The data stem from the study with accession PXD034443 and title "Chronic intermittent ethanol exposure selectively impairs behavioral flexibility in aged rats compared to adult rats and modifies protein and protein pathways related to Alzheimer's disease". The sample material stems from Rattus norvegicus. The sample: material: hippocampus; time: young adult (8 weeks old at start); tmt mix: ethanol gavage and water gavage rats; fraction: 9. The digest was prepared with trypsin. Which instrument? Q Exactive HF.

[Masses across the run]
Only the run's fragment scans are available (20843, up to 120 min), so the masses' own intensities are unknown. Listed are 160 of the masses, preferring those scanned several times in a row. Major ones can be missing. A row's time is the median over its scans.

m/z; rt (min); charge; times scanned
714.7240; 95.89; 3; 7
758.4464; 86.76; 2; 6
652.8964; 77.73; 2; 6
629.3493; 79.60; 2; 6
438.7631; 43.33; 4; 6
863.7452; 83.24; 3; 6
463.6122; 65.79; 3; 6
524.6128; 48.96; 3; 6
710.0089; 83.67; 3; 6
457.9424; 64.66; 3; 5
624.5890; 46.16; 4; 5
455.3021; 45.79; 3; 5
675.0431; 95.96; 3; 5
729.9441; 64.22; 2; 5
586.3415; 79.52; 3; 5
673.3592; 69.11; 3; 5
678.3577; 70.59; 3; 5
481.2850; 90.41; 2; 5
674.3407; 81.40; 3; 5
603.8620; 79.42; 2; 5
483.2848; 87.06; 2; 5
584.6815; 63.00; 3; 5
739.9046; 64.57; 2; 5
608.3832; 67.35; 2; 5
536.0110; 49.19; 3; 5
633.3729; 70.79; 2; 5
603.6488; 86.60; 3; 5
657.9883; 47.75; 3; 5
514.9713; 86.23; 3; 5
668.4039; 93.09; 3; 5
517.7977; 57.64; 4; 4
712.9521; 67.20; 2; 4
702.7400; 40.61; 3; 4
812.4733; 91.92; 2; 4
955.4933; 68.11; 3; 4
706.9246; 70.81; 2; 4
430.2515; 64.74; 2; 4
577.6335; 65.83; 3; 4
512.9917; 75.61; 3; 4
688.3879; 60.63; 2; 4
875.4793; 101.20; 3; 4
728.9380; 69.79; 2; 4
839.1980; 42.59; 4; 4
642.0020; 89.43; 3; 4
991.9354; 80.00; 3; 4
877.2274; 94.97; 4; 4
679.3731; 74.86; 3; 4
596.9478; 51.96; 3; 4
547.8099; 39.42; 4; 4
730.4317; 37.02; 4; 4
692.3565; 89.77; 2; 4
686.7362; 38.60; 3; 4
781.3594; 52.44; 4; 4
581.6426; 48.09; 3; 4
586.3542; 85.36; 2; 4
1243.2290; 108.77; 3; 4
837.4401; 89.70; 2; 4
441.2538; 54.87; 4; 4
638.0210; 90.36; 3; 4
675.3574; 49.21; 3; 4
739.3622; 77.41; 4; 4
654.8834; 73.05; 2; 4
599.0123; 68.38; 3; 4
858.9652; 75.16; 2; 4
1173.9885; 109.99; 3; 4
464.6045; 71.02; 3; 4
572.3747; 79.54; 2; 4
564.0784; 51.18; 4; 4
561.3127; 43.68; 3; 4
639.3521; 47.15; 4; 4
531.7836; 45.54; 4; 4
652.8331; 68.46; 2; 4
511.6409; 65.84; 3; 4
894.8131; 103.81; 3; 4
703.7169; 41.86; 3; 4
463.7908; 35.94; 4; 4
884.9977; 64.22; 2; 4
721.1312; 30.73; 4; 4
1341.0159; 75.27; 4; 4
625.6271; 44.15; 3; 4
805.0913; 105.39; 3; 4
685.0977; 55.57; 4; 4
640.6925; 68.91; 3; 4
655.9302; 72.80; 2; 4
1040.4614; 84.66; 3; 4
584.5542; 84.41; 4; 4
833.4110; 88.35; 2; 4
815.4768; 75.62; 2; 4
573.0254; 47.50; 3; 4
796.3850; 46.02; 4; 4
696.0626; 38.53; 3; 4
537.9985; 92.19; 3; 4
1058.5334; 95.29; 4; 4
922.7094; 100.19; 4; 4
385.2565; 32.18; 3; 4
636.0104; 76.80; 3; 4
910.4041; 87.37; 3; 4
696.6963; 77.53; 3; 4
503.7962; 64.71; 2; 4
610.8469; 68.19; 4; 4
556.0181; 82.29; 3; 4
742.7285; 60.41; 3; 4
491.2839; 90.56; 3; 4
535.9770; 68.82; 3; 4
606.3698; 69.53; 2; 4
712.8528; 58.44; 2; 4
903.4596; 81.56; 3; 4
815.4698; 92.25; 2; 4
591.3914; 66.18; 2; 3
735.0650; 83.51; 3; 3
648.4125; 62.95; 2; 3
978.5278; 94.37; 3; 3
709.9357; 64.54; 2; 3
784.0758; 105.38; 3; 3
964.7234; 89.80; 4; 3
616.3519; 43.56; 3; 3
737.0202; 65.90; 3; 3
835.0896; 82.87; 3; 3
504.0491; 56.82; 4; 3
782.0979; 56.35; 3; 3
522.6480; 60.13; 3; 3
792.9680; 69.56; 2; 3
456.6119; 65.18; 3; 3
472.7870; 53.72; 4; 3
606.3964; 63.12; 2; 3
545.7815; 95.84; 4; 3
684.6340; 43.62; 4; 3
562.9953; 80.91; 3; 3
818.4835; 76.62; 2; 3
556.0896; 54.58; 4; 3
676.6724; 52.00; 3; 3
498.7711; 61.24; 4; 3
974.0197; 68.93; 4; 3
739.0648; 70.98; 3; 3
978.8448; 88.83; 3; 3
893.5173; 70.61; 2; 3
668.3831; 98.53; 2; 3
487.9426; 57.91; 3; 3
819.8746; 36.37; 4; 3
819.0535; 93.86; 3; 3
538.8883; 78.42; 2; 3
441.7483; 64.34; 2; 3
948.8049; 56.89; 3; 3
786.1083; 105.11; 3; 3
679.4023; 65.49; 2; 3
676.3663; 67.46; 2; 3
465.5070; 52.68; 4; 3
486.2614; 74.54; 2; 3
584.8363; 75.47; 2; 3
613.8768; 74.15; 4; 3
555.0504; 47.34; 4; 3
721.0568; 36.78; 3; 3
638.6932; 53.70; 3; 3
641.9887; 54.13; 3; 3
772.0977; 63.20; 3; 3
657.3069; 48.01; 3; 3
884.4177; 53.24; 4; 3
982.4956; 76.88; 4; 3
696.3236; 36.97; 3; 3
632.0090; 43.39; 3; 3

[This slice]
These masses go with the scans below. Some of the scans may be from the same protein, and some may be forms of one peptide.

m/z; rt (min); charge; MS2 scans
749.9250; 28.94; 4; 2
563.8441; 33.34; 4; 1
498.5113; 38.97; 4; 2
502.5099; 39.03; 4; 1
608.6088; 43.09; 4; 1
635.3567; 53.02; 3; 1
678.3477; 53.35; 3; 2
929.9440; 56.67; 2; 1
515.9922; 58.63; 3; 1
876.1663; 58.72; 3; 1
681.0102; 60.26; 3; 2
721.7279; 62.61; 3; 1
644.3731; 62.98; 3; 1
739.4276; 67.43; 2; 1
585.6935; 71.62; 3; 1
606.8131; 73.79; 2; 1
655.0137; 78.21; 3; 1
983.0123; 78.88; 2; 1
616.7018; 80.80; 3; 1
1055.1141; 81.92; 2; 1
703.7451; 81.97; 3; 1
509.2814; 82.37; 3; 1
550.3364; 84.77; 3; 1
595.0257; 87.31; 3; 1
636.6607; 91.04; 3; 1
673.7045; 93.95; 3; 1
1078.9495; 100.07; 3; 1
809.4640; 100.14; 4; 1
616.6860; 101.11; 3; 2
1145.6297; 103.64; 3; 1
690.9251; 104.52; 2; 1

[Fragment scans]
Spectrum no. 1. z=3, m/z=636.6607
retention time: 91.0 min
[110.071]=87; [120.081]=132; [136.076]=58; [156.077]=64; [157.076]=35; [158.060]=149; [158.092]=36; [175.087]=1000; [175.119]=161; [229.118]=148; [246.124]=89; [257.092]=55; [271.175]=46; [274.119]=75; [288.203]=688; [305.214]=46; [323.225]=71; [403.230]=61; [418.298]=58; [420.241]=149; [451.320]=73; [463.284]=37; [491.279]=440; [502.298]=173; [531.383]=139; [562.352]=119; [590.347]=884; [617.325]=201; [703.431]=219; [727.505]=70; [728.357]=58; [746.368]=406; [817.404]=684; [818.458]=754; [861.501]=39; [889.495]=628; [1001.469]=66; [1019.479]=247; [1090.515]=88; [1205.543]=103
Candidates: unidentified

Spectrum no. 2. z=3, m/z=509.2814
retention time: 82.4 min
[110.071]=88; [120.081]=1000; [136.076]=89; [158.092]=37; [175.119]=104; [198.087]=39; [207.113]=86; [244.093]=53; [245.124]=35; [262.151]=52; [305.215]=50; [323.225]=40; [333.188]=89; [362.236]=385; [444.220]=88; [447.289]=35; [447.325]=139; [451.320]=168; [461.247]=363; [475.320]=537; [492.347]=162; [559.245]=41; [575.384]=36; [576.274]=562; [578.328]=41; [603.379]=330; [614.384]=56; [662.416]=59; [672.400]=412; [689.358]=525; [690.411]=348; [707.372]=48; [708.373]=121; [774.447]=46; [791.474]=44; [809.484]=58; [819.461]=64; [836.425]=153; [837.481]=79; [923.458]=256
Candidates: {"(+304.21)-GLQSFLDQASR": 0.99}
Protein: Glutamate receptor ionotropic, delta-1 (Grid1, Q62640)
Fragment annotation: {"120.081": "Imm-F", "158.092": "y1-NH3+", "175.119": "y1+", "244.093": "internal DQ", "245.124": "y2-NH3+", "262.151": "y2+", "305.215": "tag ion", "333.188": "y3+", "362.236": "b1+", "444.220": "y4-NH3+", "447.325": "a2+", "461.247": "y4+", "475.320": "b2+", "559.245": "y5-NH3+", "575.384": "a3+", "576.274": "y5+", "603.379": "b3+", "662.416": "a4+", "672.400": "b4-H2O+", "689.358": "y6+", "690.411": "b4+", "809.484": "a5+", "819.461": "b5-H2O+", "836.425": "y7+", "837.481": "b5+", "923.458": "y8+"}

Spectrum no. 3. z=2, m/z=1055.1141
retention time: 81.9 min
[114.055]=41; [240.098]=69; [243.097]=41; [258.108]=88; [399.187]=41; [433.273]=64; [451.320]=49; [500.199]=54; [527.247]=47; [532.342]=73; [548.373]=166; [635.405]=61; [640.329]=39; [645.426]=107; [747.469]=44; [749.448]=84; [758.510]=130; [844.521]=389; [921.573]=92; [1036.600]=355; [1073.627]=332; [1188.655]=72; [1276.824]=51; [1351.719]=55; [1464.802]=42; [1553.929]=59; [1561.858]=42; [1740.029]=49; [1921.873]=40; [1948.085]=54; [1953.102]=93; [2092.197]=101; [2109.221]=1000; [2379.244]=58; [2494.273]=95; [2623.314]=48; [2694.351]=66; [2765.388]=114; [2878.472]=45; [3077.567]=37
Candidates: {"(+304.21)-QVLLYDPQVNSPK(+304.21)": 0.99}
Protein: Cullin-5 (Cul5, Q9JJ31)
Fragment annotation: {"433.273": "b1+", "451.320": "y1+", "532.342": "b2+", "548.373": "y2+", "635.405": "y3+", "645.426": "b3+", "749.448": "y4+", "758.510": "b4+", "921.573": "b5+", "1036.600": "b6+", "1073.627": "y7+", "1188.655": "y8+", "1351.719": "y9+", "1464.802": "y10+", "1561.858": "b11+", "2109.221": "parent+"}

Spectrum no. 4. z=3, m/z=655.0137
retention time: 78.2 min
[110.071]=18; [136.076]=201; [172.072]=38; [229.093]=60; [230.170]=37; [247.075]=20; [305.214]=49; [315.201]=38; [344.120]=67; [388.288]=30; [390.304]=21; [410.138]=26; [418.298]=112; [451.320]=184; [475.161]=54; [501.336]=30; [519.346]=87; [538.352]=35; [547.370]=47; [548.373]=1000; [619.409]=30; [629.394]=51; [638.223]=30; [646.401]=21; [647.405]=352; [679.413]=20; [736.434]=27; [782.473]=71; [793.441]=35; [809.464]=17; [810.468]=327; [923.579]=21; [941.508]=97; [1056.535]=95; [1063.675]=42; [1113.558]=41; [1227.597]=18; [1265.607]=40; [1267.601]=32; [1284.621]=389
Candidates: {"(+304.21)-LTQYMDGNGMPK(+304.21)": 0.99}
Protein: Calcium/calmodulin-dependent protein kinase type II subunit delta (Camk2d, P15791)
Fragment annotation: {"136.076": "Imm-Y", "172.072": "internal GN", "229.093": "internal GNG", "247.075": "internal MD", "305.214": "tag ion", "344.120": "internal DGNG", "390.304": "a1+", "410.138": "internal YMD", "418.298": "b1+", "451.320": "y1+", "501.336": "b2-H2O+", "519.346": "b2+", "548.373": "y2+", "619.409": "a3+", "629.394": "b3-H2O+", "647.405": "b3+", "679.413": "y3+", "736.434": "y4+", "782.473": "a4+", "793.441": "b4-NH3+", "810.468": "b4+", "941.508": "b5+", "1056.535": "b6+", "1113.558": "b7+", "1227.597": "b8+", "1267.601": "b9-NH3+", "1284.621": "b9+"}

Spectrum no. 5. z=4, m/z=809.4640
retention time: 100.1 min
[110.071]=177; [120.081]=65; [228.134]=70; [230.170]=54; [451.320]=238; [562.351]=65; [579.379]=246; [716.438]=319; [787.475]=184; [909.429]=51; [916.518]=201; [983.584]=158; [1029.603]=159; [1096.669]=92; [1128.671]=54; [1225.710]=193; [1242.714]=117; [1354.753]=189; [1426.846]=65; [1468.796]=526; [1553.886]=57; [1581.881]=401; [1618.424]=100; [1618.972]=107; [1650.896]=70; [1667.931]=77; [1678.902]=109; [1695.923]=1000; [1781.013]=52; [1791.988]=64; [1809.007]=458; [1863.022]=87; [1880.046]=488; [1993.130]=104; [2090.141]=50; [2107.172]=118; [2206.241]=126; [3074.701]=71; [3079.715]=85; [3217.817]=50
Candidates: {"(+304.21)-MK(+304.21)DLEENLNIAINVIEAHQK(+304.21)": 0.99}
Protein: Ataxin-10 (Atxn10, Q9ER24)
Fragment annotation: {"110.071": "Imm-H", "228.134": "internal NL", "451.320": "y1+", "562.351": "y2-NH3+", "579.379": "y2+", "716.438": "y3+", "787.475": "y4+", "916.518": "y5+", "983.584": "b3+", "1029.603": "y6+", "1096.669": "b4+", "1128.671": "y7+", "1225.710": "b5+", "1242.714": "y8+", "1354.753": "b6+", "1426.846": "y10+", "1468.796": "b7+", "1553.886": "a8+", "1581.881": "b8+", "1667.931": "a9+", "1678.902": "b9-NH3+", "1695.923": "b9+", "1781.013": "a10+", "1791.988": "b10-NH3+", "1809.007": "b10+", "1863.022": "b11-NH3+", "1880.046": "b11+", "1993.130": "b12+", "2090.141": "b13-NH3+", "2107.172": "b13+", "2206.241": "b14+"}

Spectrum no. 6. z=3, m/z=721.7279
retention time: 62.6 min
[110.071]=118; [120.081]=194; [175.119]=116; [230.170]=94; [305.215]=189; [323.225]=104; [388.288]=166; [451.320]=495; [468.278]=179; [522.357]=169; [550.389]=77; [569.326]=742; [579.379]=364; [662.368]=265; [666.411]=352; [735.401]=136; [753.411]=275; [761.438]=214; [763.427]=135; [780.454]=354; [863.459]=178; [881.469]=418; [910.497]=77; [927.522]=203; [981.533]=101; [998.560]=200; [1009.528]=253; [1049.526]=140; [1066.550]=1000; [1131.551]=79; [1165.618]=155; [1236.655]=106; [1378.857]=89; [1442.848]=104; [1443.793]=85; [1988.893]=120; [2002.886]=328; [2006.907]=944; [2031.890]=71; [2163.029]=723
Candidates: {"(+304.21)-YTPSQQGVAFNSGAK(+304.21)": 0.99}
Protein: SNW domain-containing protein 1 (Snw1, D4A8G7)
Fragment annotation: {"120.081": "Imm-F", "305.215": "tag ion", "451.320": "y1+", "468.278": "b1+", "522.357": "y2+", "569.326": "b2+", "579.379": "y3+", "666.411": "y4+", "735.401": "b4-H2O+", "753.411": "b4+", "763.427": "y5-NH3+", "780.454": "y5+", "863.459": "b5-H2O+", "881.469": "b5+", "910.497": "y6-NH3+", "927.522": "y6+", "981.533": "y7-NH3+", "998.560": "y7+", "1009.528": "b6+", "1049.526": "b7-NH3+", "1066.550": "b7+", "1165.618": "b8+", "1236.655": "b9+"}

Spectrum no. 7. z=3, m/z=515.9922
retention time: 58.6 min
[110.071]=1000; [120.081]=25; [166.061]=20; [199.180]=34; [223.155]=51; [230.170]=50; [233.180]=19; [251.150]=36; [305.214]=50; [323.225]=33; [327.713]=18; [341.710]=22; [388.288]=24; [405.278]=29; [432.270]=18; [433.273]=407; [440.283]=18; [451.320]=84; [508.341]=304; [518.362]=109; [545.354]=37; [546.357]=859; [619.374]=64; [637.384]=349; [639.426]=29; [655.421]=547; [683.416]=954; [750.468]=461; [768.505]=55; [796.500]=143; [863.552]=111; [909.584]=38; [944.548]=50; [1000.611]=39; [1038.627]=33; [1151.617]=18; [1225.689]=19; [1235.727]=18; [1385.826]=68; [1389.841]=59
Candidates: {"(+304.21)-QIHILEGK(+304.21)": 0.99}
Protein: Golgin subfamily A member 4 (Golga4, Q5U4E6)
Fragment annotation: {"110.071": "Imm-H", "223.155": "internal IH-CO", "251.150": "internal IH", "305.214": "tag ion", "405.278": "a1+", "433.273": "b1+", "451.320": "y1+", "508.341": "y2+", "518.362": "a2+", "546.357": "b2+", "619.374": "y3-H2O+", "637.384": "y3+", "655.421": "a3+", "683.416": "b3+", "750.468": "y4+", "768.505": "a4+", "796.500": "b4+", "863.552": "y5+", "909.584": "b5+", "1000.611": "y6+", "1038.627": "b6+"}

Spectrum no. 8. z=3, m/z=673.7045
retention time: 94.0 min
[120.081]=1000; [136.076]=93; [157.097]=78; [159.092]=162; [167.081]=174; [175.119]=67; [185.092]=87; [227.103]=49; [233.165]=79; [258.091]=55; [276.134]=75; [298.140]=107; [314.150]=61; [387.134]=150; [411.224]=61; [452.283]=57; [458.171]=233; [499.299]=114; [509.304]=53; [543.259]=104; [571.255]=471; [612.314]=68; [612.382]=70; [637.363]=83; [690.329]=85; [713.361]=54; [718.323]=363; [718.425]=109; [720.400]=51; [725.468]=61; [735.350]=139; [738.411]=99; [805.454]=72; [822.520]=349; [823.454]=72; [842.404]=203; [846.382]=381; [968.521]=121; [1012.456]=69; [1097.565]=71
Candidates: {"(+304.21)-FC(+57.02)TELNQPILPNIR": 0.99}
Protein: Endonuclease/exonuclease/phosphatase family domain-containing protein 1 (Eepd1, Q5XI74)
Fragment annotation: {"120.081": "Imm-F", "175.119": "y1+", "452.283": "b1+", "499.299": "y4+", "612.314": "b2+", "612.382": "y5+", "713.361": "b3+", "725.468": "y6+", "822.520": "y7+", "842.404": "b4+"}

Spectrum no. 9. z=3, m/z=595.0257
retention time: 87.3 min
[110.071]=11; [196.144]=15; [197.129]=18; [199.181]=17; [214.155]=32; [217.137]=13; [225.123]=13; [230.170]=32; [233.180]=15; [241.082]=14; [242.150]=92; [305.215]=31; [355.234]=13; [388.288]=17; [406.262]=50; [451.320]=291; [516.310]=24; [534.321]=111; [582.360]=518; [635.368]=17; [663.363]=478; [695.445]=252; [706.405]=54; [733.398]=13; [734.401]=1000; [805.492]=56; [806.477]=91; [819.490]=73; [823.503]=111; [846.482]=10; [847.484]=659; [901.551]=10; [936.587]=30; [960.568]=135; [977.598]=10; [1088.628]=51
Candidates: {"(+304.21)-TQEAIIQIMK(+304.21)": 0.99}
Protein: Cullin-5 (Cul5, Q9JJ31)
Fragment annotation: {"214.155": "internal IQ-CO", "242.150": "internal IQ", "305.215": "tag ion", "355.234": "internal IIQ", "406.262": "b1+", "451.320": "y1+", "516.310": "b2-H2O+", "534.321": "b2+", "582.360": "y2+", "635.368": "a3+", "663.363": "b3+", "695.445": "y3+", "706.405": "a4+", "734.401": "b4+", "805.492": "y4-H2O+", "806.477": "y4-NH3+", "819.490": "a5+", "823.503": "y4+", "847.484": "b5+", "936.587": "y5+", "960.568": "b6+", "1088.628": "b7+"}

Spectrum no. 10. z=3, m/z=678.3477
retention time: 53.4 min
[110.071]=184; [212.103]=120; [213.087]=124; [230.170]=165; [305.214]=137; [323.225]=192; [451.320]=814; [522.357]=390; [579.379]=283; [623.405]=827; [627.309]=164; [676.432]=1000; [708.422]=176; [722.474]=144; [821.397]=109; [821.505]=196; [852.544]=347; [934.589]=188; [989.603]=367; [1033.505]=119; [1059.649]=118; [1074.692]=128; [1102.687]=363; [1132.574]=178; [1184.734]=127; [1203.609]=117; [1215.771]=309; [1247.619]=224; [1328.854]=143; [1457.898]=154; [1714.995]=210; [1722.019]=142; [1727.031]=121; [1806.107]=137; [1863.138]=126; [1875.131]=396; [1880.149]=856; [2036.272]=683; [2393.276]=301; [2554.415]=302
Candidates: {"QAGLAGEPNPDC(+57.02)TVTAK(+304.21)": 0.90}
Protein: Adenosine 5'-monophosphoramidase HINT3 (Hint3, F1M9G8)
Fragment annotation: {"305.214": "tag ion", "451.320": "y1+", "522.357": "y2+", "623.405": "y3+", "627.309": "b7+", "722.474": "y4+"}

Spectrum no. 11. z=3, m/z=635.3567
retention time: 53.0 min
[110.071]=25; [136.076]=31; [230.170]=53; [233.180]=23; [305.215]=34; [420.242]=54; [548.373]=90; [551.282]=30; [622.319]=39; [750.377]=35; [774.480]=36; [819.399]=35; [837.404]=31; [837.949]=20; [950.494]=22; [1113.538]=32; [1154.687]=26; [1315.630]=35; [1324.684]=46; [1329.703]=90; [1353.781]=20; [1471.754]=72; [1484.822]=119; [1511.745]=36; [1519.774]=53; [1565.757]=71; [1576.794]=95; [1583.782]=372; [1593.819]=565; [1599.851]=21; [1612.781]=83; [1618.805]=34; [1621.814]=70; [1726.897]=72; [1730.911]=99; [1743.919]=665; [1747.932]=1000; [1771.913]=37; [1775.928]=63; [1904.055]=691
Candidates: {"(+304.21)-DMAQSIYRPSK(+304.21)": 0.90}
Protein: SNW domain-containing protein 1 (Snw1, D4A8G7)
Fragment annotation: {"136.076": "Imm-Y", "305.215": "tag ion", "420.242": "b1+", "551.282": "b2+", "622.319": "b3+", "750.377": "b4+", "774.480": "y4-NH3+", "819.399": "b5-H2O+", "837.404": "b5+", "950.494": "b6+", "1154.687": "y7+", "1353.781": "y9+", "1484.822": "y10+", "1904.055": "parent+"}

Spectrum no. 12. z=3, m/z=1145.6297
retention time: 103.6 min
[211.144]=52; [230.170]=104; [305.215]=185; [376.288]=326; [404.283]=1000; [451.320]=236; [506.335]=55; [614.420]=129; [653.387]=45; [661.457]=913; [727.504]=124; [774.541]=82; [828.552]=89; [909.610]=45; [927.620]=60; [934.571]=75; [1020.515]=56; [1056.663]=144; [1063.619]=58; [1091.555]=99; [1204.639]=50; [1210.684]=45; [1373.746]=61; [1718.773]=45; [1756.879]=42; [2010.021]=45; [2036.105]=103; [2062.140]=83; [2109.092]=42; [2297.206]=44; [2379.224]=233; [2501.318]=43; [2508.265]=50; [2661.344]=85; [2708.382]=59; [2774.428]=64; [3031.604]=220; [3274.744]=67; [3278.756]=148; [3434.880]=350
Candidates: {"(+304.21)-VPLLTVEPMDK(+304.21)DDYFEC(+57.02)IPLK(+304.21)": 0.99}
Protein: Calmin (Clmn, A0A8I5ZQ75)
Fragment annotation: {"211.144": "internal PL", "305.215": "tag ion", "376.288": "a1+", "404.283": "b1+", "451.320": "y1+", "614.420": "b3+", "653.387": "internal PLLTVE", "661.457": "y3+", "727.504": "b4+", "774.541": "y4+", "828.552": "b5+", "909.610": "b6-H2O+", "927.620": "b6+", "934.571": "y5+", "1056.663": "b7+", "1063.619": "y6+", "1210.684": "y7+", "1373.746": "y8+", "2036.105": "y11+", "2062.140": "b13+", "2379.224": "y14+", "2501.318": "b16+", "2508.265": "y15+", "2661.344": "b17+", "2708.382": "y17+", "2774.428": "b18+", "3031.604": "y20+", "3434.880": "parent+"}

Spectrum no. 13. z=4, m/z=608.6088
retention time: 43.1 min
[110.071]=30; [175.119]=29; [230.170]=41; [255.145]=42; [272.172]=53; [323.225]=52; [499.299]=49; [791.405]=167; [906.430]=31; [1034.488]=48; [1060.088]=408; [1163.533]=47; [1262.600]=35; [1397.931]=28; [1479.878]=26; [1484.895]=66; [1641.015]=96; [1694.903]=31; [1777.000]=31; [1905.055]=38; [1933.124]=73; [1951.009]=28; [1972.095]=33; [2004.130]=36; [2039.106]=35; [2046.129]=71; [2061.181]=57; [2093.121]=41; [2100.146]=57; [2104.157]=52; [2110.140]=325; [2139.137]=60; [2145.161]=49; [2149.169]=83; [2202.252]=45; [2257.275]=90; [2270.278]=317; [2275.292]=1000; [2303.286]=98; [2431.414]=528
Candidates: {"(+304.21)-K(+304.21)K(+304.21)VEQDYEQVPR": 0.99}
Protein: RCG28487 (Gbp7, A6HW64)
Fragment annotation: {"175.119": "y1+", "255.145": "y2-NH3+", "272.172": "y2+", "499.299": "y4+", "791.405": "y6+", "906.430": "y7+", "1034.488": "y8+", "1163.533": "y9+", "1262.600": "y10+", "1397.931": "b4+", "1641.015": "b6+", "1694.903": "y11+", "1933.124": "b8+", "2061.181": "b9+", "2431.414": "parent+"}

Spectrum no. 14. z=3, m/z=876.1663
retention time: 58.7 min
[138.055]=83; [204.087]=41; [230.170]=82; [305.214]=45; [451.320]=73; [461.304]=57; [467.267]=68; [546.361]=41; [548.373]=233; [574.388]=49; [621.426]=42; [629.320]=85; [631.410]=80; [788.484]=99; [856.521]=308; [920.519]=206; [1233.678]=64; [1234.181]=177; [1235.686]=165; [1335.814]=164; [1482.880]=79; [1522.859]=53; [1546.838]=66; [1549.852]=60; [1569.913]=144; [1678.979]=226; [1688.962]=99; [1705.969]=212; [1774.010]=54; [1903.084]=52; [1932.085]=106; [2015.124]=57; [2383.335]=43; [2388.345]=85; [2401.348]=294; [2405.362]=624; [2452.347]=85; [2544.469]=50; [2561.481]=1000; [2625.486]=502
Candidates: {"(+304.21)-GVIVDK(+304.21)DFSHPQM(+15.99)PK(+304.21)": 0.99}
Protein: T-complex protein 1 subunit epsilon (Cct5, Q68FQ0)
Fragment annotation: {"305.214": "tag ion", "451.320": "y1+", "461.304": "b2+", "548.373": "y2+", "574.388": "b3+", "631.410": "y3-CH4SO+", "788.484": "b5+", "856.521": "y5-CH4SO+", "920.519": "y5+", "1335.814": "b7+", "1482.880": "b8+", "1569.913": "b9+", "1688.962": "b10-H2O+", "1932.085": "b12+", "2015.124": "b13-CH4SO+"}

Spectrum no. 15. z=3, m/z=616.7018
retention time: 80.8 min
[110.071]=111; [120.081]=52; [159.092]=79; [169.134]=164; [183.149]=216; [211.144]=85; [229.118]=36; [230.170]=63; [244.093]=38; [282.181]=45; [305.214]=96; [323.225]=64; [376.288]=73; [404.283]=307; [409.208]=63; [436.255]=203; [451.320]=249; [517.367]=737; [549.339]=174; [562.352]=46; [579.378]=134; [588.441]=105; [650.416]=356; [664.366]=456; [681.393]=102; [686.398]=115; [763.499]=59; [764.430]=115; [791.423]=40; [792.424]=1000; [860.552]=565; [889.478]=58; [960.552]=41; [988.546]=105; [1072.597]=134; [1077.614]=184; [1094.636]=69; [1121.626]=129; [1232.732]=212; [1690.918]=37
Candidates: {"(+304.21)-MLDQPVPIAQK(+304.21)": 0.99}
Protein: Ubiquitin-conjugating enzyme E2 Q2 (Ube2q2l, A6JZZ5)
Fragment annotation: {"183.149": "internal PI-CO", "211.144": "internal PI", "229.118": "internal LD", "244.093": "internal DQ", "282.181": "internal PIA", "305.214": "tag ion", "436.255": "b1+", "451.320": "y1+", "549.339": "b2+", "562.352": "y2-NH3+", "579.378": "y2+", "650.416": "y3+", "664.366": "b3+", "763.499": "y4+", "764.430": "a4+", "792.424": "b4+", "860.552": "y5+", "889.478": "b5+", "960.552": "a6+", "988.546": "b6+"}

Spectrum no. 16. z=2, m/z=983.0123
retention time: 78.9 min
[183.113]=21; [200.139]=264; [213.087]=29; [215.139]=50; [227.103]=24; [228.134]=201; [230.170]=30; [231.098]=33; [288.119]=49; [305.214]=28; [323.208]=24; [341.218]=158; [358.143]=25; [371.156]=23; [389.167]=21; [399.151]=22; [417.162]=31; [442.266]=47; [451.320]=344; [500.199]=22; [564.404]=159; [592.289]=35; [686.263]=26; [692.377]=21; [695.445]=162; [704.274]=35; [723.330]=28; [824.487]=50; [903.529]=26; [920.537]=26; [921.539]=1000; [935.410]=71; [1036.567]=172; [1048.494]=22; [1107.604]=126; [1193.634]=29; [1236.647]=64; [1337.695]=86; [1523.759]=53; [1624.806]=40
Candidates: {"NLLTGETEADPEMIK(+304.21)": 0.99}
Protein: CLPTM1 regulator of GABA type A receptor forward trafficking (Clptm1, A0ABK0M049)
Fragment annotation: {"200.139": "a2+", "213.087": "internal DP", "215.139": "internal LT", "227.103": "internal PE", "228.134": "b2+", "231.098": "internal ET", "288.119": "internal TGE", "305.214": "tag ion", "323.208": "b3-H2O+", "341.218": "b3+", "358.143": "internal PEM", "389.167": "internal TGET", "417.162": "internal GETE", "442.266": "b4+", "451.320": "y1+", "564.404": "y2+", "695.445": "y3+", "824.487": "y4+", "903.529": "y5-H2O+", "921.539": "y5+", "1036.567": "y6+", "1107.604": "y7+", "1236.647": "y8+", "1337.695": "y9+", "1523.759": "y11+", "1624.806": "y12+"}

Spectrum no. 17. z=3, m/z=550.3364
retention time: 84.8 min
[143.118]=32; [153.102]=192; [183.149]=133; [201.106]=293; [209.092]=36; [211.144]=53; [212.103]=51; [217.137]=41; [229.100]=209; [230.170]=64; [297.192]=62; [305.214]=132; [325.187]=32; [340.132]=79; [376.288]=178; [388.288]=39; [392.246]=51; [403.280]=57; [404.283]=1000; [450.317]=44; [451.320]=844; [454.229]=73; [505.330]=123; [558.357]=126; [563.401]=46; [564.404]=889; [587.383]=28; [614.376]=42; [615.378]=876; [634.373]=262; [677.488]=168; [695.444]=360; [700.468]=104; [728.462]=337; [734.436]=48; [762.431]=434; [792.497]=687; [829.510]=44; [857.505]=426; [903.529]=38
Candidates: {"(+304.21)-VPGGIEPMLK(+304.21)": 0.99}
Protein: Cullin-5 (Cul5, Q9JJ31)
Fragment annotation: {"201.106": "internal PM-CO", "212.103": "internal PGG", "229.100": "internal PM", "305.214": "tag ion", "325.187": "internal PGGI", "376.288": "a1+", "404.283": "b1+", "451.320": "y1+", "454.229": "internal PGGIE", "558.357": "b3+", "564.404": "y2+", "587.383": "a4+", "615.378": "b4+", "695.444": "y3+", "700.468": "a5+", "728.462": "b5+", "792.497": "y4+", "829.510": "a6+", "857.505": "b6+", "903.529": "y5-H2O+"}

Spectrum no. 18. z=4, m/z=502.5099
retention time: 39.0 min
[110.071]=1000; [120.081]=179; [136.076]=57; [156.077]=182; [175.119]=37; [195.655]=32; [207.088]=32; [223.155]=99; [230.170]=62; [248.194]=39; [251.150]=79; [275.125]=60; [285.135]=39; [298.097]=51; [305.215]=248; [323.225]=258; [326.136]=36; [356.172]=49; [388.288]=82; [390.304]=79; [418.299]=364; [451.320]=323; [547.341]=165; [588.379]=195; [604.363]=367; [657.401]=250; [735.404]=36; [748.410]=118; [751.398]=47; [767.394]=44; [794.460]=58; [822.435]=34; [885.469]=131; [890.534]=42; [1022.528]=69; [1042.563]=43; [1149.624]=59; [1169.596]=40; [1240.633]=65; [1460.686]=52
Candidates: no reliable match

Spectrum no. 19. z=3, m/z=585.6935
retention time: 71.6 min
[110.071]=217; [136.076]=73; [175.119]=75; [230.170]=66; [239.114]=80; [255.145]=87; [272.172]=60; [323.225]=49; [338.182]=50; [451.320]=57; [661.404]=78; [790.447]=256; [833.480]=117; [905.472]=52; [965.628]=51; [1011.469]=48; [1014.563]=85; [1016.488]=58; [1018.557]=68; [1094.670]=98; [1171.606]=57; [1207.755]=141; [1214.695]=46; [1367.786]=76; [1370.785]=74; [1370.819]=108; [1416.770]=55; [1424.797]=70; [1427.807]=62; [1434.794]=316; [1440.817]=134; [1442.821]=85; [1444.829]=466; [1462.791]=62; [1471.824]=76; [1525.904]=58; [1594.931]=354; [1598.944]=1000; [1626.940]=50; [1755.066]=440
Candidates: {"(+304.21)-K(+304.21)IDELYLPR": 0.99}
Protein: Serine protease inhibitor A3M (Serpina3m, Q63556)
Fragment annotation: {"136.076": "Imm-Y", "175.119": "y1+", "255.145": "y2-NH3+", "272.172": "y2+", "661.404": "y5+", "790.447": "y6+", "905.472": "y7+", "965.628": "b3+", "1018.557": "y8+", "1094.670": "b4+", "1207.755": "b5+", "1370.819": "b6+", "1755.066": "parent+"}

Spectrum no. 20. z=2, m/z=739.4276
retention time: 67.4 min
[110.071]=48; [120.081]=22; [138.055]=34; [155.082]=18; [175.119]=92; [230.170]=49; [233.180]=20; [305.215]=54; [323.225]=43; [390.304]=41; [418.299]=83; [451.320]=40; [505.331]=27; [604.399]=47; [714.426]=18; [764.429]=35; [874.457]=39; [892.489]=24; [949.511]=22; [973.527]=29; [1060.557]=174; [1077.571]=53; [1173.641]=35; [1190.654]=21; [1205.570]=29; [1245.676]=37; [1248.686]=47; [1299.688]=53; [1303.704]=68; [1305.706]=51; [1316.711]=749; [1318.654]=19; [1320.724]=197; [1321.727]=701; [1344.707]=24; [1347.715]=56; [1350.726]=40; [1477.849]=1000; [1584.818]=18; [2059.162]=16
Candidates: {"(+304.21)-ISVC(+57.02)QGQILR": 0.99}
Protein: RCG53787 (Pdcd2l, A6JA87)
Fragment annotation: {"175.119": "y1+", "305.215": "tag ion", "390.304": "a1+", "418.299": "b1+", "505.331": "b2+", "604.399": "b3+", "714.426": "y6+", "764.429": "b4+", "874.457": "y7+", "892.489": "b5+", "949.511": "b6+", "973.527": "y8+", "1060.557": "y9+", "1077.571": "b7+", "1190.654": "b8+", "1477.849": "parent+"}

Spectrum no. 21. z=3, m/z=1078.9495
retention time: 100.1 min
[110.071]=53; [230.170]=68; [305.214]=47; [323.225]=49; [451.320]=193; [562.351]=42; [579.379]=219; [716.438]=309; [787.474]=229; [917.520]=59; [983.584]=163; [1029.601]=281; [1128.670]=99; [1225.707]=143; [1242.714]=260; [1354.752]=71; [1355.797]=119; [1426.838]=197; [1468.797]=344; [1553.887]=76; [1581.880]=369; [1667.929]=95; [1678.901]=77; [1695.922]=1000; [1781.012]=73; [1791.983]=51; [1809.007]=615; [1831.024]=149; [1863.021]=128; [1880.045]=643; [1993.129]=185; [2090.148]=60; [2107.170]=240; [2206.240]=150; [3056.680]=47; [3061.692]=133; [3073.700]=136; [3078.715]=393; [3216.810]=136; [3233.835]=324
The same neutral mass as scan 5, at another charge and at about the same time. The peaks in common include scan 5's y1+, y2+, y3+, y4+, y6+, y7+, y8+ and y10+.
Candidates: {"(+304.21)-MK(+304.21)DLEENLNIAINVIEAHQK(+304.21)": 0.99}
Protein: Ataxin-10 (Atxn10, Q9ER24)
Fragment annotation: {"110.071": "Imm-H", "305.214": "tag ion", "451.320": "y1+", "562.351": "y2-NH3+", "579.379": "y2+", "716.438": "y3+", "787.474": "y4+", "983.584": "b3+", "1029.601": "y6+", "1128.670": "y7+", "1225.707": "b5+", "1242.714": "y8+", "1354.752": "b6+", "1355.797": "y9+", "1426.838": "y10+", "1468.797": "b7+", "1553.887": "a8+", "1581.880": "b8+", "1667.929": "a9+", "1678.901": "b9-NH3+", "1695.922": "b9+", "1781.012": "a10+", "1791.983": "b10-NH3+", "1809.007": "b10+", "1863.021": "b11-NH3+", "1880.045": "b11+", "1993.129": "b12+", "2090.148": "b13-NH3+", "2107.170": "b13+", "2206.240": "b14+"}

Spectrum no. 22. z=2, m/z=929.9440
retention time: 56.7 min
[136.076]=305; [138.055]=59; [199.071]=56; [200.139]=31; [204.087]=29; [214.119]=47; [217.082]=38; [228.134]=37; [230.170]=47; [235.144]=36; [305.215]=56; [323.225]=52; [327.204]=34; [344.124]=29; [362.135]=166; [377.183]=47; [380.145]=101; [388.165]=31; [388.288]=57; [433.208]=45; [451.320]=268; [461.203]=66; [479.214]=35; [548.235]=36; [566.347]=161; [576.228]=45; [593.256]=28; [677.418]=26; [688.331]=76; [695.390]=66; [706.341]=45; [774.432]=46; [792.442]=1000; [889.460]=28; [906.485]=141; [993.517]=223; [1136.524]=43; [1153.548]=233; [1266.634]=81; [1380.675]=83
Candidates: {"ESYVNLC(+57.02)SNPEDK(+304.21)": 0.99}
Protein: Cullin-5 (Cul5, Q9JJ31)
Fragment annotation: {"136.076": "Imm-Y", "199.071": "b2-H2O+", "200.139": "internal NL-CO", "214.119": "internal VN", "217.082": "b2+", "228.134": "internal NL", "305.215": "tag ion", "327.204": "internal VNL", "362.135": "b3-H2O+", "377.183": "internal YVN", "380.145": "b3+", "388.165": "internal NLC(+57.02)", "451.320": "y1+", "461.203": "b4-H2O+", "479.214": "b4+", "566.347": "y2+", "576.228": "b5-NH3+", "593.256": "b5+", "688.331": "b6-H2O+", "695.390": "y3+", "706.341": "b6+", "774.432": "y4-H2O+", "792.442": "y4+", "889.460": "y5-NH3+", "906.485": "y5+", "993.517": "y6+", "1136.524": "y7-NH3+", "1153.548": "y7+", "1266.634": "y8+", "1380.675": "y9+"}

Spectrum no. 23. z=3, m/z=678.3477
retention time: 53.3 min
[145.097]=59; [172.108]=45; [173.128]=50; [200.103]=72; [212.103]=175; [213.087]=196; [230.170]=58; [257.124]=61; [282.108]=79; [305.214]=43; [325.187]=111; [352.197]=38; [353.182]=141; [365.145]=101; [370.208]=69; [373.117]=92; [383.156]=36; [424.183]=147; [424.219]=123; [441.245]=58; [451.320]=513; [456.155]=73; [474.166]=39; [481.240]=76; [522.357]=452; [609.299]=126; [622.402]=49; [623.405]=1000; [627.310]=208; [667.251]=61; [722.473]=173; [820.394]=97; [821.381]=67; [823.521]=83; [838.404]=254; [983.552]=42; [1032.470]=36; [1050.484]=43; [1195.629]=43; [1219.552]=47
The same precursor as scan 10 and at about the same time. Shared peaks include scan 10's b7+, y1+, y2+, y3+ and y4+.
Candidates: {"QAGLAGEPNPDC(+57.02)TVTAK(+304.21)": 0.99}
Protein: Adenosine 5'-monophosphoramidase HINT3 (Hint3, F1M9G8)
Fragment annotation: {"172.108": "a2+", "200.103": "b2+", "212.103": "internal PN", "213.087": "internal PD", "257.124": "b3+", "305.214": "tag ion", "352.197": "b4-H2O+", "353.182": "b4-NH3+", "370.208": "b4+", "373.117": "internal PDC(+57.02)", "424.183": "internal PNPD", "424.219": "b5-NH3+", "441.245": "b5+", "451.320": "y1+", "474.166": "internal PDC(+57.02)T", "481.240": "b6-NH3+", "522.357": "y2+", "609.299": "b7-H2O+", "623.405": "y3+", "627.310": "b7+", "722.473": "y4+", "820.394": "b9-H2O+", "821.381": "b9-NH3+", "823.521": "y5+", "838.404": "b9+", "983.552": "y6+", "1032.470": "b11-H2O+", "1050.484": "b11+", "1195.629": "y8+"}

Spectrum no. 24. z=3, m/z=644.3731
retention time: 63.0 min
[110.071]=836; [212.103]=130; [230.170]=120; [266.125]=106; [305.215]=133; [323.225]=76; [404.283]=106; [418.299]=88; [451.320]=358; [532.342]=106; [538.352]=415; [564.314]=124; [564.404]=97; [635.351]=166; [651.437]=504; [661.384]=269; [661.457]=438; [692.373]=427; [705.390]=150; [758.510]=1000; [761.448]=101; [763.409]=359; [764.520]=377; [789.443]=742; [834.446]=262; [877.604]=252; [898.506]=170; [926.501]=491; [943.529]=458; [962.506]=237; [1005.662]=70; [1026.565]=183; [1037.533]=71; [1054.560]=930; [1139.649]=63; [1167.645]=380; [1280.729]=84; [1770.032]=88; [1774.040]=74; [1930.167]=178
Candidates: {"(+304.21)-MGAAGAAQPNPPLK(+304.21)": 0.99}
Protein: TNF receptor-associated factor (Traf3, A0A0G2K7X2)
Fragment annotation: {"305.215": "tag ion", "451.320": "y1+", "564.314": "b3+", "564.404": "y2+", "635.351": "b4+", "661.457": "y3+", "692.373": "b5+", "758.510": "y4+", "763.409": "b6+", "834.446": "b7+", "962.506": "b8+"}
Another precursor seems to contribute: (+304.21)-LNEQHQLILSK(+304.21) (3+, m/z 644.39): b2+ 532.342, y2+ 538.352, y3+ 651.437, b3+ 661.384, y4+ 764.520, b4+ 789.443, y5+ 877.604, b5+ 926.501, y6+ 1005.662, b6+ 1054.560, b7+ 1167.645, b8+ 1280.729

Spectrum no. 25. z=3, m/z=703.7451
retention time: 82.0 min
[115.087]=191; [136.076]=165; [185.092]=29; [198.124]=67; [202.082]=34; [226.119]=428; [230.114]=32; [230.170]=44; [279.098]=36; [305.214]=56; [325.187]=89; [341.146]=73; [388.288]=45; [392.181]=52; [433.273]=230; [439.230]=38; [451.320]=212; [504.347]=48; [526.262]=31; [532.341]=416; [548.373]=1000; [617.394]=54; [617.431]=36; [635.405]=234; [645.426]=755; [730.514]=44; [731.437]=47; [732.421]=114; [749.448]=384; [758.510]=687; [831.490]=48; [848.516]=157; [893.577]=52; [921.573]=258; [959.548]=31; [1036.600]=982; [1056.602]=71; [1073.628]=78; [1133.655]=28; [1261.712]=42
Same neutral mass as scan 3, at another charge and at about the same time. The peaks in common include scan 3's b4+, b5+, b6+, y1+, y2+, y3+, y4+ and y7+.
Candidates: {"(+304.21)-QVLLYDPQVNSPK(+304.21)": 0.99}
Protein: Cullin-5 (Cul5, Q9JJ31)
Fragment annotation: {"136.076": "Imm-Y", "185.092": "internal SP", "198.124": "internal PQ-CO", "202.082": "internal NS", "226.119": "internal PQ", "279.098": "internal YD", "305.214": "tag ion", "325.187": "internal PQV", "341.146": "internal DPQ", "392.181": "internal LYD", "433.273": "b1+", "439.230": "internal PQVN", "451.320": "y1+", "504.347": "a2+", "526.262": "internal PQVNS", "532.341": "b2+", "548.373": "y2+", "617.394": "y3-H2O+", "617.431": "a3+", "635.405": "y3+", "645.426": "b3+", "730.514": "a4+", "731.437": "y4-H2O+", "732.421": "y4-NH3+", "749.448": "y4+", "758.510": "b4+", "831.490": "y5-NH3+", "848.516": "y5+", "893.577": "a5+", "921.573": "b5+", "959.548": "y6-NH3+", "1036.600": "b6+", "1056.602": "y7-NH3+", "1073.628": "y7+", "1133.655": "b7+", "1261.712": "b8+"}

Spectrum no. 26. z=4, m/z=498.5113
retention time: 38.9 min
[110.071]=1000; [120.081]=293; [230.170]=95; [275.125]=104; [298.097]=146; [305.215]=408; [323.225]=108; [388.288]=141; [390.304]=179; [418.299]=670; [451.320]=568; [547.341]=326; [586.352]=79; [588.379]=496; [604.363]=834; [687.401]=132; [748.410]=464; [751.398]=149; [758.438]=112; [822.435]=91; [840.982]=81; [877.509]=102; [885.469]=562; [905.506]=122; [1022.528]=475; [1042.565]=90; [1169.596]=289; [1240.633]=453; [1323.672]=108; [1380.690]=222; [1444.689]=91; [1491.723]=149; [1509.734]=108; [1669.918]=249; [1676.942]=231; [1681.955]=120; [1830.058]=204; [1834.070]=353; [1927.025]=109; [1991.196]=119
Candidates: {"(+304.21)-LEGM(+15.99)AFHHC(+57.02)HK(+304.21)": 0.99}
Protein: Probable proton-coupled zinc antiporter SLC30A3 (Slc30a3, Q6QIX3)
Fragment annotation: {"110.071": "Imm-H", "120.081": "Imm-F", "275.125": "internal HH", "298.097": "internal HC(+57.02)", "305.215": "tag ion", "390.304": "a1+", "418.299": "b1+", "451.320": "y1+", "547.341": "b2+", "586.352": "b3-H2O+", "588.379": "y2+", "604.363": "b3+", "687.401": "b4-CH4SO+", "748.410": "y3+", "751.398": "b4+", "758.438": "b5-CH4SO+", "822.435": "b5+", "885.469": "y4+", "905.506": "b6-CH4SO+", "1022.528": "y5+", "1042.565": "b7-CH4SO+", "1169.596": "y6+", "1240.633": "y7+", "1323.672": "y8-CH4SO+", "1380.690": "y9-CH4SO+", "1444.689": "y9+", "1509.734": "y10-CH4SO+"}

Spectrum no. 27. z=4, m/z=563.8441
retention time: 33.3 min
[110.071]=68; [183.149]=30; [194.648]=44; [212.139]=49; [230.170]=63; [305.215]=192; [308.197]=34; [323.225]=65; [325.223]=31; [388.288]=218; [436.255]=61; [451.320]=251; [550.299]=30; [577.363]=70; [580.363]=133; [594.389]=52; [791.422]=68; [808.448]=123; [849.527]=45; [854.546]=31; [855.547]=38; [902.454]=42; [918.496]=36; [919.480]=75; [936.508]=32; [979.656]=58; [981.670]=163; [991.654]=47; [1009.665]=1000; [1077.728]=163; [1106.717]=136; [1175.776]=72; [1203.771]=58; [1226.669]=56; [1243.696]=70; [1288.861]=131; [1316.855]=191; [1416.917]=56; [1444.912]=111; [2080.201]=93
Candidates: {"K(+304.21)SGK(+304.21)PPLQNNEK(+304.21)": 0.95}
Protein: ATP-binding cassette sub-family D member 3 (Abcd3, P16970)
Fragment annotation: {"305.215": "tag ion", "308.197": "internal PPL", "436.255": "internal PPLQ", "451.320": "y1+", "550.299": "internal PPLQN", "577.363": "b3+", "580.363": "y2+", "791.422": "y4-NH3+", "808.448": "y4+", "918.496": "y5-H2O+", "919.480": "y5-NH3+", "936.508": "y5+", "981.670": "a4+", "991.654": "b4-H2O+", "1009.665": "b4+", "1106.717": "b5+", "1175.776": "a6+", "1203.771": "b6+", "1226.669": "y8-NH3+", "1243.696": "y8+", "1288.861": "a7+", "1316.855": "b7+", "1416.917": "a8+", "1444.912": "b8+"}

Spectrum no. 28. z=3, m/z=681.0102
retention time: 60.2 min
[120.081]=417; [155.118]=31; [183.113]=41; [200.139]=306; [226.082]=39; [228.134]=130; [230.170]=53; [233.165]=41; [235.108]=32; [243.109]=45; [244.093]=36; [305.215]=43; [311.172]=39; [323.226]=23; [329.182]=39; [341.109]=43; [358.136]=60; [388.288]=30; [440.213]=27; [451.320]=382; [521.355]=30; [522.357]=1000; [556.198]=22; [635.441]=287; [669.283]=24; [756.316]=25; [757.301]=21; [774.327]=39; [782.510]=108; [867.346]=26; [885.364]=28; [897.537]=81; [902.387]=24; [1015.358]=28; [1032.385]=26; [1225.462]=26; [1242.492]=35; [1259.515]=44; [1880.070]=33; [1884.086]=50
Candidates: {"NLTEDNSQNQDFIAK(+304.21)": 0.99}
Protein: Ataxin-10 (Atxn10, Q9ER24)
Fragment annotation: {"120.081": "Imm-F", "200.139": "a2+", "228.134": "b2+", "243.109": "internal QN", "244.093": "internal QD", "305.215": "tag ion", "311.172": "b3-H2O+", "329.182": "b3+", "358.136": "internal NQD", "440.213": "b4-H2O+", "451.320": "y1+", "522.357": "y2+", "635.441": "y3+", "669.283": "b6-H2O+", "756.316": "b7-H2O+", "757.301": "b7-NH3+", "774.327": "b7+", "782.510": "y4+", "885.364": "b8-NH3+", "897.537": "y5+", "902.387": "b8+", "1242.492": "b11-NH3+", "1259.515": "b11+"}

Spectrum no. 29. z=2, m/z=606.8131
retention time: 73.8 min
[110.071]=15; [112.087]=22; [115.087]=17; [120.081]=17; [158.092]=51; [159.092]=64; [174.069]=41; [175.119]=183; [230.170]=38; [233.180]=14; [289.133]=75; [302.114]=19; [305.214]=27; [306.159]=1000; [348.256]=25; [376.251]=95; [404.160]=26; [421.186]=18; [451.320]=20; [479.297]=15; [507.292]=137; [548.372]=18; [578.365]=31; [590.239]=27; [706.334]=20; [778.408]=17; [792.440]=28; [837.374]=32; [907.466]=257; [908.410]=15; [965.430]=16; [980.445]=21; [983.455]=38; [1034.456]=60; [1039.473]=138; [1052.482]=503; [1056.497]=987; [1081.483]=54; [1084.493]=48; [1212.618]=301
Candidates: {"(+304.21)-AMVWDMR": 0.99}
Protein: Guanine nucleotide-binding protein subunit beta-5 (Gnb5, P62882)
Fragment annotation: {"112.087": "Imm-R-NH3", "158.092": "y1-NH3+", "159.092": "Imm-W", "175.119": "y1+", "289.133": "y2-NH3+", "302.114": "internal WD", "305.214": "tag ion", "306.159": "y2+", "348.256": "a1+", "376.251": "b1+", "404.160": "y3-NH3+", "421.186": "y3+", "479.297": "a2+", "507.292": "b2+", "578.365": "a3+", "590.239": "y4-NH3+", "706.334": "y5+", "792.440": "b4+", "837.374": "y6+", "907.466": "b5+", "1212.618": "parent+"}

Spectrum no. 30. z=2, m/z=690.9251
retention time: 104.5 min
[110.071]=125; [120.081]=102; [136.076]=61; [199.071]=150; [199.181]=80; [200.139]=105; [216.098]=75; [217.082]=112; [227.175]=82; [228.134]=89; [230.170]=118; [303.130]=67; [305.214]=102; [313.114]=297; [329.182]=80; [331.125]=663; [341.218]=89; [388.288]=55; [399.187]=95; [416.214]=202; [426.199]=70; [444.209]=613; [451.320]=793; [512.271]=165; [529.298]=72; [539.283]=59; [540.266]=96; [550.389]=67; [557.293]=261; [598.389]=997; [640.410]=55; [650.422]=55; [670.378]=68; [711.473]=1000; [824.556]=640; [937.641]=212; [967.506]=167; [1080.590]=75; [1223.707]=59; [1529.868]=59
Candidates: {"DTNLLILFK(+304.21)": 0.99}
Protein: Lupus La protein homolog (Ssb, P38656)
Fragment annotation: {"120.081": "Imm-F", "199.071": "b2-H2O+", "199.181": "internal LL-CO", "200.139": "internal NL-CO", "216.098": "internal TN", "217.082": "b2+", "227.175": "internal LL", "228.134": "internal NL", "303.130": "a3+", "305.214": "tag ion", "313.114": "b3-H2O+", "329.182": "internal TNL", "331.125": "b3+", "341.218": "internal NLL", "416.214": "a4+", "426.199": "b4-H2O+", "444.209": "b4+", "451.320": "y1+", "529.298": "a5+", "539.283": "b5-H2O+", "540.266": "b5-NH3+", "557.293": "b5+", "598.389": "y2+", "670.378": "b6+", "711.473": "y3+", "824.556": "y4+", "937.641": "y5+"}

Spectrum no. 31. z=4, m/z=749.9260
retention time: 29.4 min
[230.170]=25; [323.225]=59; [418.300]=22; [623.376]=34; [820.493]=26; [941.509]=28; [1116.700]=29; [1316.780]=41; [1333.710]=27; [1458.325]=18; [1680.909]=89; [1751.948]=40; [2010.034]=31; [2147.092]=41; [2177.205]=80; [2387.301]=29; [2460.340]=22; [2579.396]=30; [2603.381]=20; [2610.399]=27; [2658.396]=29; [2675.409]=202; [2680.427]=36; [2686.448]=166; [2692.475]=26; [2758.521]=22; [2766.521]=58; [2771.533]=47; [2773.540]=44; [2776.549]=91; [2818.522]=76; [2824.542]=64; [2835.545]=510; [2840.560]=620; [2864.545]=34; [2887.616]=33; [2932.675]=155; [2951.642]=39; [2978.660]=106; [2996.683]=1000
Candidates: {"(+304.21)-IK(+304.21)HEEAPGHRPTTNPNASK(+304.21)": 0.90}
Protein: Cysteine and glycine-rich protein 1 (Csrp1, P47875)
Fragment annotation: {"418.300": "b1+", "623.376": "b5++", "820.493": "y5+", "1116.700": "b4+", "1316.780": "b6+", "1680.909": "y13+", "1751.948": "y14+", "2010.034": "y16+", "2147.092": "y17+", "2177.205": "b14+", "2579.396": "y18+", "2996.683": "parent+"}

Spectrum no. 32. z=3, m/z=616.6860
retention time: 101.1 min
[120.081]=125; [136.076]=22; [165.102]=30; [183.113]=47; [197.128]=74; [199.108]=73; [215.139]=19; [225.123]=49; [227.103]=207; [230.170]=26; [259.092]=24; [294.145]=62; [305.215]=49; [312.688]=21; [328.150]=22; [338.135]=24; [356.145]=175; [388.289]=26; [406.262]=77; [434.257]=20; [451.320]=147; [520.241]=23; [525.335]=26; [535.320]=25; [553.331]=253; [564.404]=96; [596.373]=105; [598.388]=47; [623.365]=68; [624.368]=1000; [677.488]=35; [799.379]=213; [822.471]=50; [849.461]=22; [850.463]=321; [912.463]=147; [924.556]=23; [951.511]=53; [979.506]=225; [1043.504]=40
Candidates: {"(+304.21)-EYSDLMQLLK(+304.21)": 0.99}
Protein: Dual 3',5'-cyclic-AMP and -GMP phosphodiesterase 11A (Pde11a, Q8VID6)
Fragment annotation: {"136.076": "Imm-Y", "305.215": "tag ion", "406.262": "a1+", "434.257": "b1+", "451.320": "y1+", "525.335": "y6++", "564.404": "y2+", "677.488": "y3+", "799.379": "b4+", "912.463": "b5+", "1043.504": "b6+"}

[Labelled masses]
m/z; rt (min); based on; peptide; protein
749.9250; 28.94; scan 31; (+304.21)-IK(+304.21)HEEAPGHRPTTNPNASK(+304.21); Csrp1
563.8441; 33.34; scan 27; K(+304.21)SGK(+304.21)PPLQNNEK(+304.21); Abcd3
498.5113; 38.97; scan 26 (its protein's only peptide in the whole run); (+304.21)-LEGM(+15.99)AFHHC(+57.02)HK(+304.21); Slc30a3 (rests on one peptide)
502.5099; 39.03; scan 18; unlabelled; -
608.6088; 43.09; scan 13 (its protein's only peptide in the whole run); (+304.21)-K(+304.21)K(+304.21)VEQDYEQVPR; Gbp7 (rests on one peptide)
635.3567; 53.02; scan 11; (+304.21)-DMAQSIYRPSK(+304.21); Snw1
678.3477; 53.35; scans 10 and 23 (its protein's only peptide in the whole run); QAGLAGEPNPDC(+57.02)TVTAK(+304.21); Hint3 (rests on one peptide)
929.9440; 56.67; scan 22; ESYVNLC(+57.02)SNPEDK(+304.21); Cul5
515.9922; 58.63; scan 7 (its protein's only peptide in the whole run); (+304.21)-QIHILEGK(+304.21); Golga4 (rests on one peptide)
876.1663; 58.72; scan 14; (+304.21)-GVIVDK(+304.21)DFSHPQM(+15.99)PK(+304.21); Cct5
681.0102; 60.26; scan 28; NLTEDNSQNQDFIAK(+304.21); Atxn10
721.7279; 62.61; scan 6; (+304.21)-YTPSQQGVAFNSGAK(+304.21); Snw1
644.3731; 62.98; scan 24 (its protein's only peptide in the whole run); (+304.21)-MGAAGAAQPNPPLK(+304.21); Traf3 (rests on one peptide)
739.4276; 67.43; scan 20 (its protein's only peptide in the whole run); (+304.21)-ISVC(+57.02)QGQILR; Pdcd2l (rests on one peptide)
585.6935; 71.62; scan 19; (+304.21)-K(+304.21)IDELYLPR; Serpina3m
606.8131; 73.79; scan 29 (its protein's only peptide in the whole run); (+304.21)-AMVWDMR; Gnb5 (rests on one peptide)
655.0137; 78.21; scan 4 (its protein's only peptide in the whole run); (+304.21)-LTQYMDGNGMPK(+304.21); Camk2d (rests on one peptide)
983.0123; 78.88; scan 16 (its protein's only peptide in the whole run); NLLTGETEADPEMIK(+304.21); Clptm1 (rests on one peptide)
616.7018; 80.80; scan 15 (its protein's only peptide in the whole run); (+304.21)-MLDQPVPIAQK(+304.21); Ube2q2l (rests on one peptide)
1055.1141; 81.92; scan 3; (+304.21)-QVLLYDPQVNSPK(+304.21); Cul5
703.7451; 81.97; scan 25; (+304.21)-QVLLYDPQVNSPK(+304.21); Cul5
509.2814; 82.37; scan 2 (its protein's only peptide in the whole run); (+304.21)-GLQSFLDQASR; Grid1 (rests on one peptide)
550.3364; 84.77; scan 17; (+304.21)-VPGGIEPMLK(+304.21); Cul5
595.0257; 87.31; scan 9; (+304.21)-TQEAIIQIMK(+304.21); Cul5
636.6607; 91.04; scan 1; unlabelled; -
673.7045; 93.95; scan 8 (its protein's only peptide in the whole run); (+304.21)-FC(+57.02)TELNQPILPNIR; Eepd1 (rests on one peptide)
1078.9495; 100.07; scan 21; (+304.21)-MK(+304.21)DLEENLNIAINVIEAHQK(+304.21); Atxn10
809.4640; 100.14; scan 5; (+304.21)-MK(+304.21)DLEENLNIAINVIEAHQK(+304.21); Atxn10
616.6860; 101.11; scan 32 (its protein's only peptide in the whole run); (+304.21)-EYSDLMQLLK(+304.21); Pde11a (rests on one peptide)
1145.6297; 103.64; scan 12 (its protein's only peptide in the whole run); (+304.21)-VPLLTVEPMDK(+304.21)DDYFEC(+57.02)IPLK(+304.21); Clmn (rests on one peptide)
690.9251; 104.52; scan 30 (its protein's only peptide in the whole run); DTNLLILFK(+304.21); Ssb (rests on one peptide)

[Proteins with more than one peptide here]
- Scans 3, 9, 17, 22 and 25: 4 peptides of Cullin-5 (Cul5, Q9JJ31). These scans cover residues 182-194, 303-312, 646-658 and 715-724 of its 780 residues.
- Scans 5, 21 and 28: 2 peptides of Ataxin-10 (Atxn10, Q9ER24). These scans cover residues 190-209 and 424-438 of its 475 residues.
- Scans 6 and 11: 2 peptides of SNW domain-containing protein 1 (Snw1, D4A8G7). These scans cover residues 237-251 and 500-510 of its 594 residues.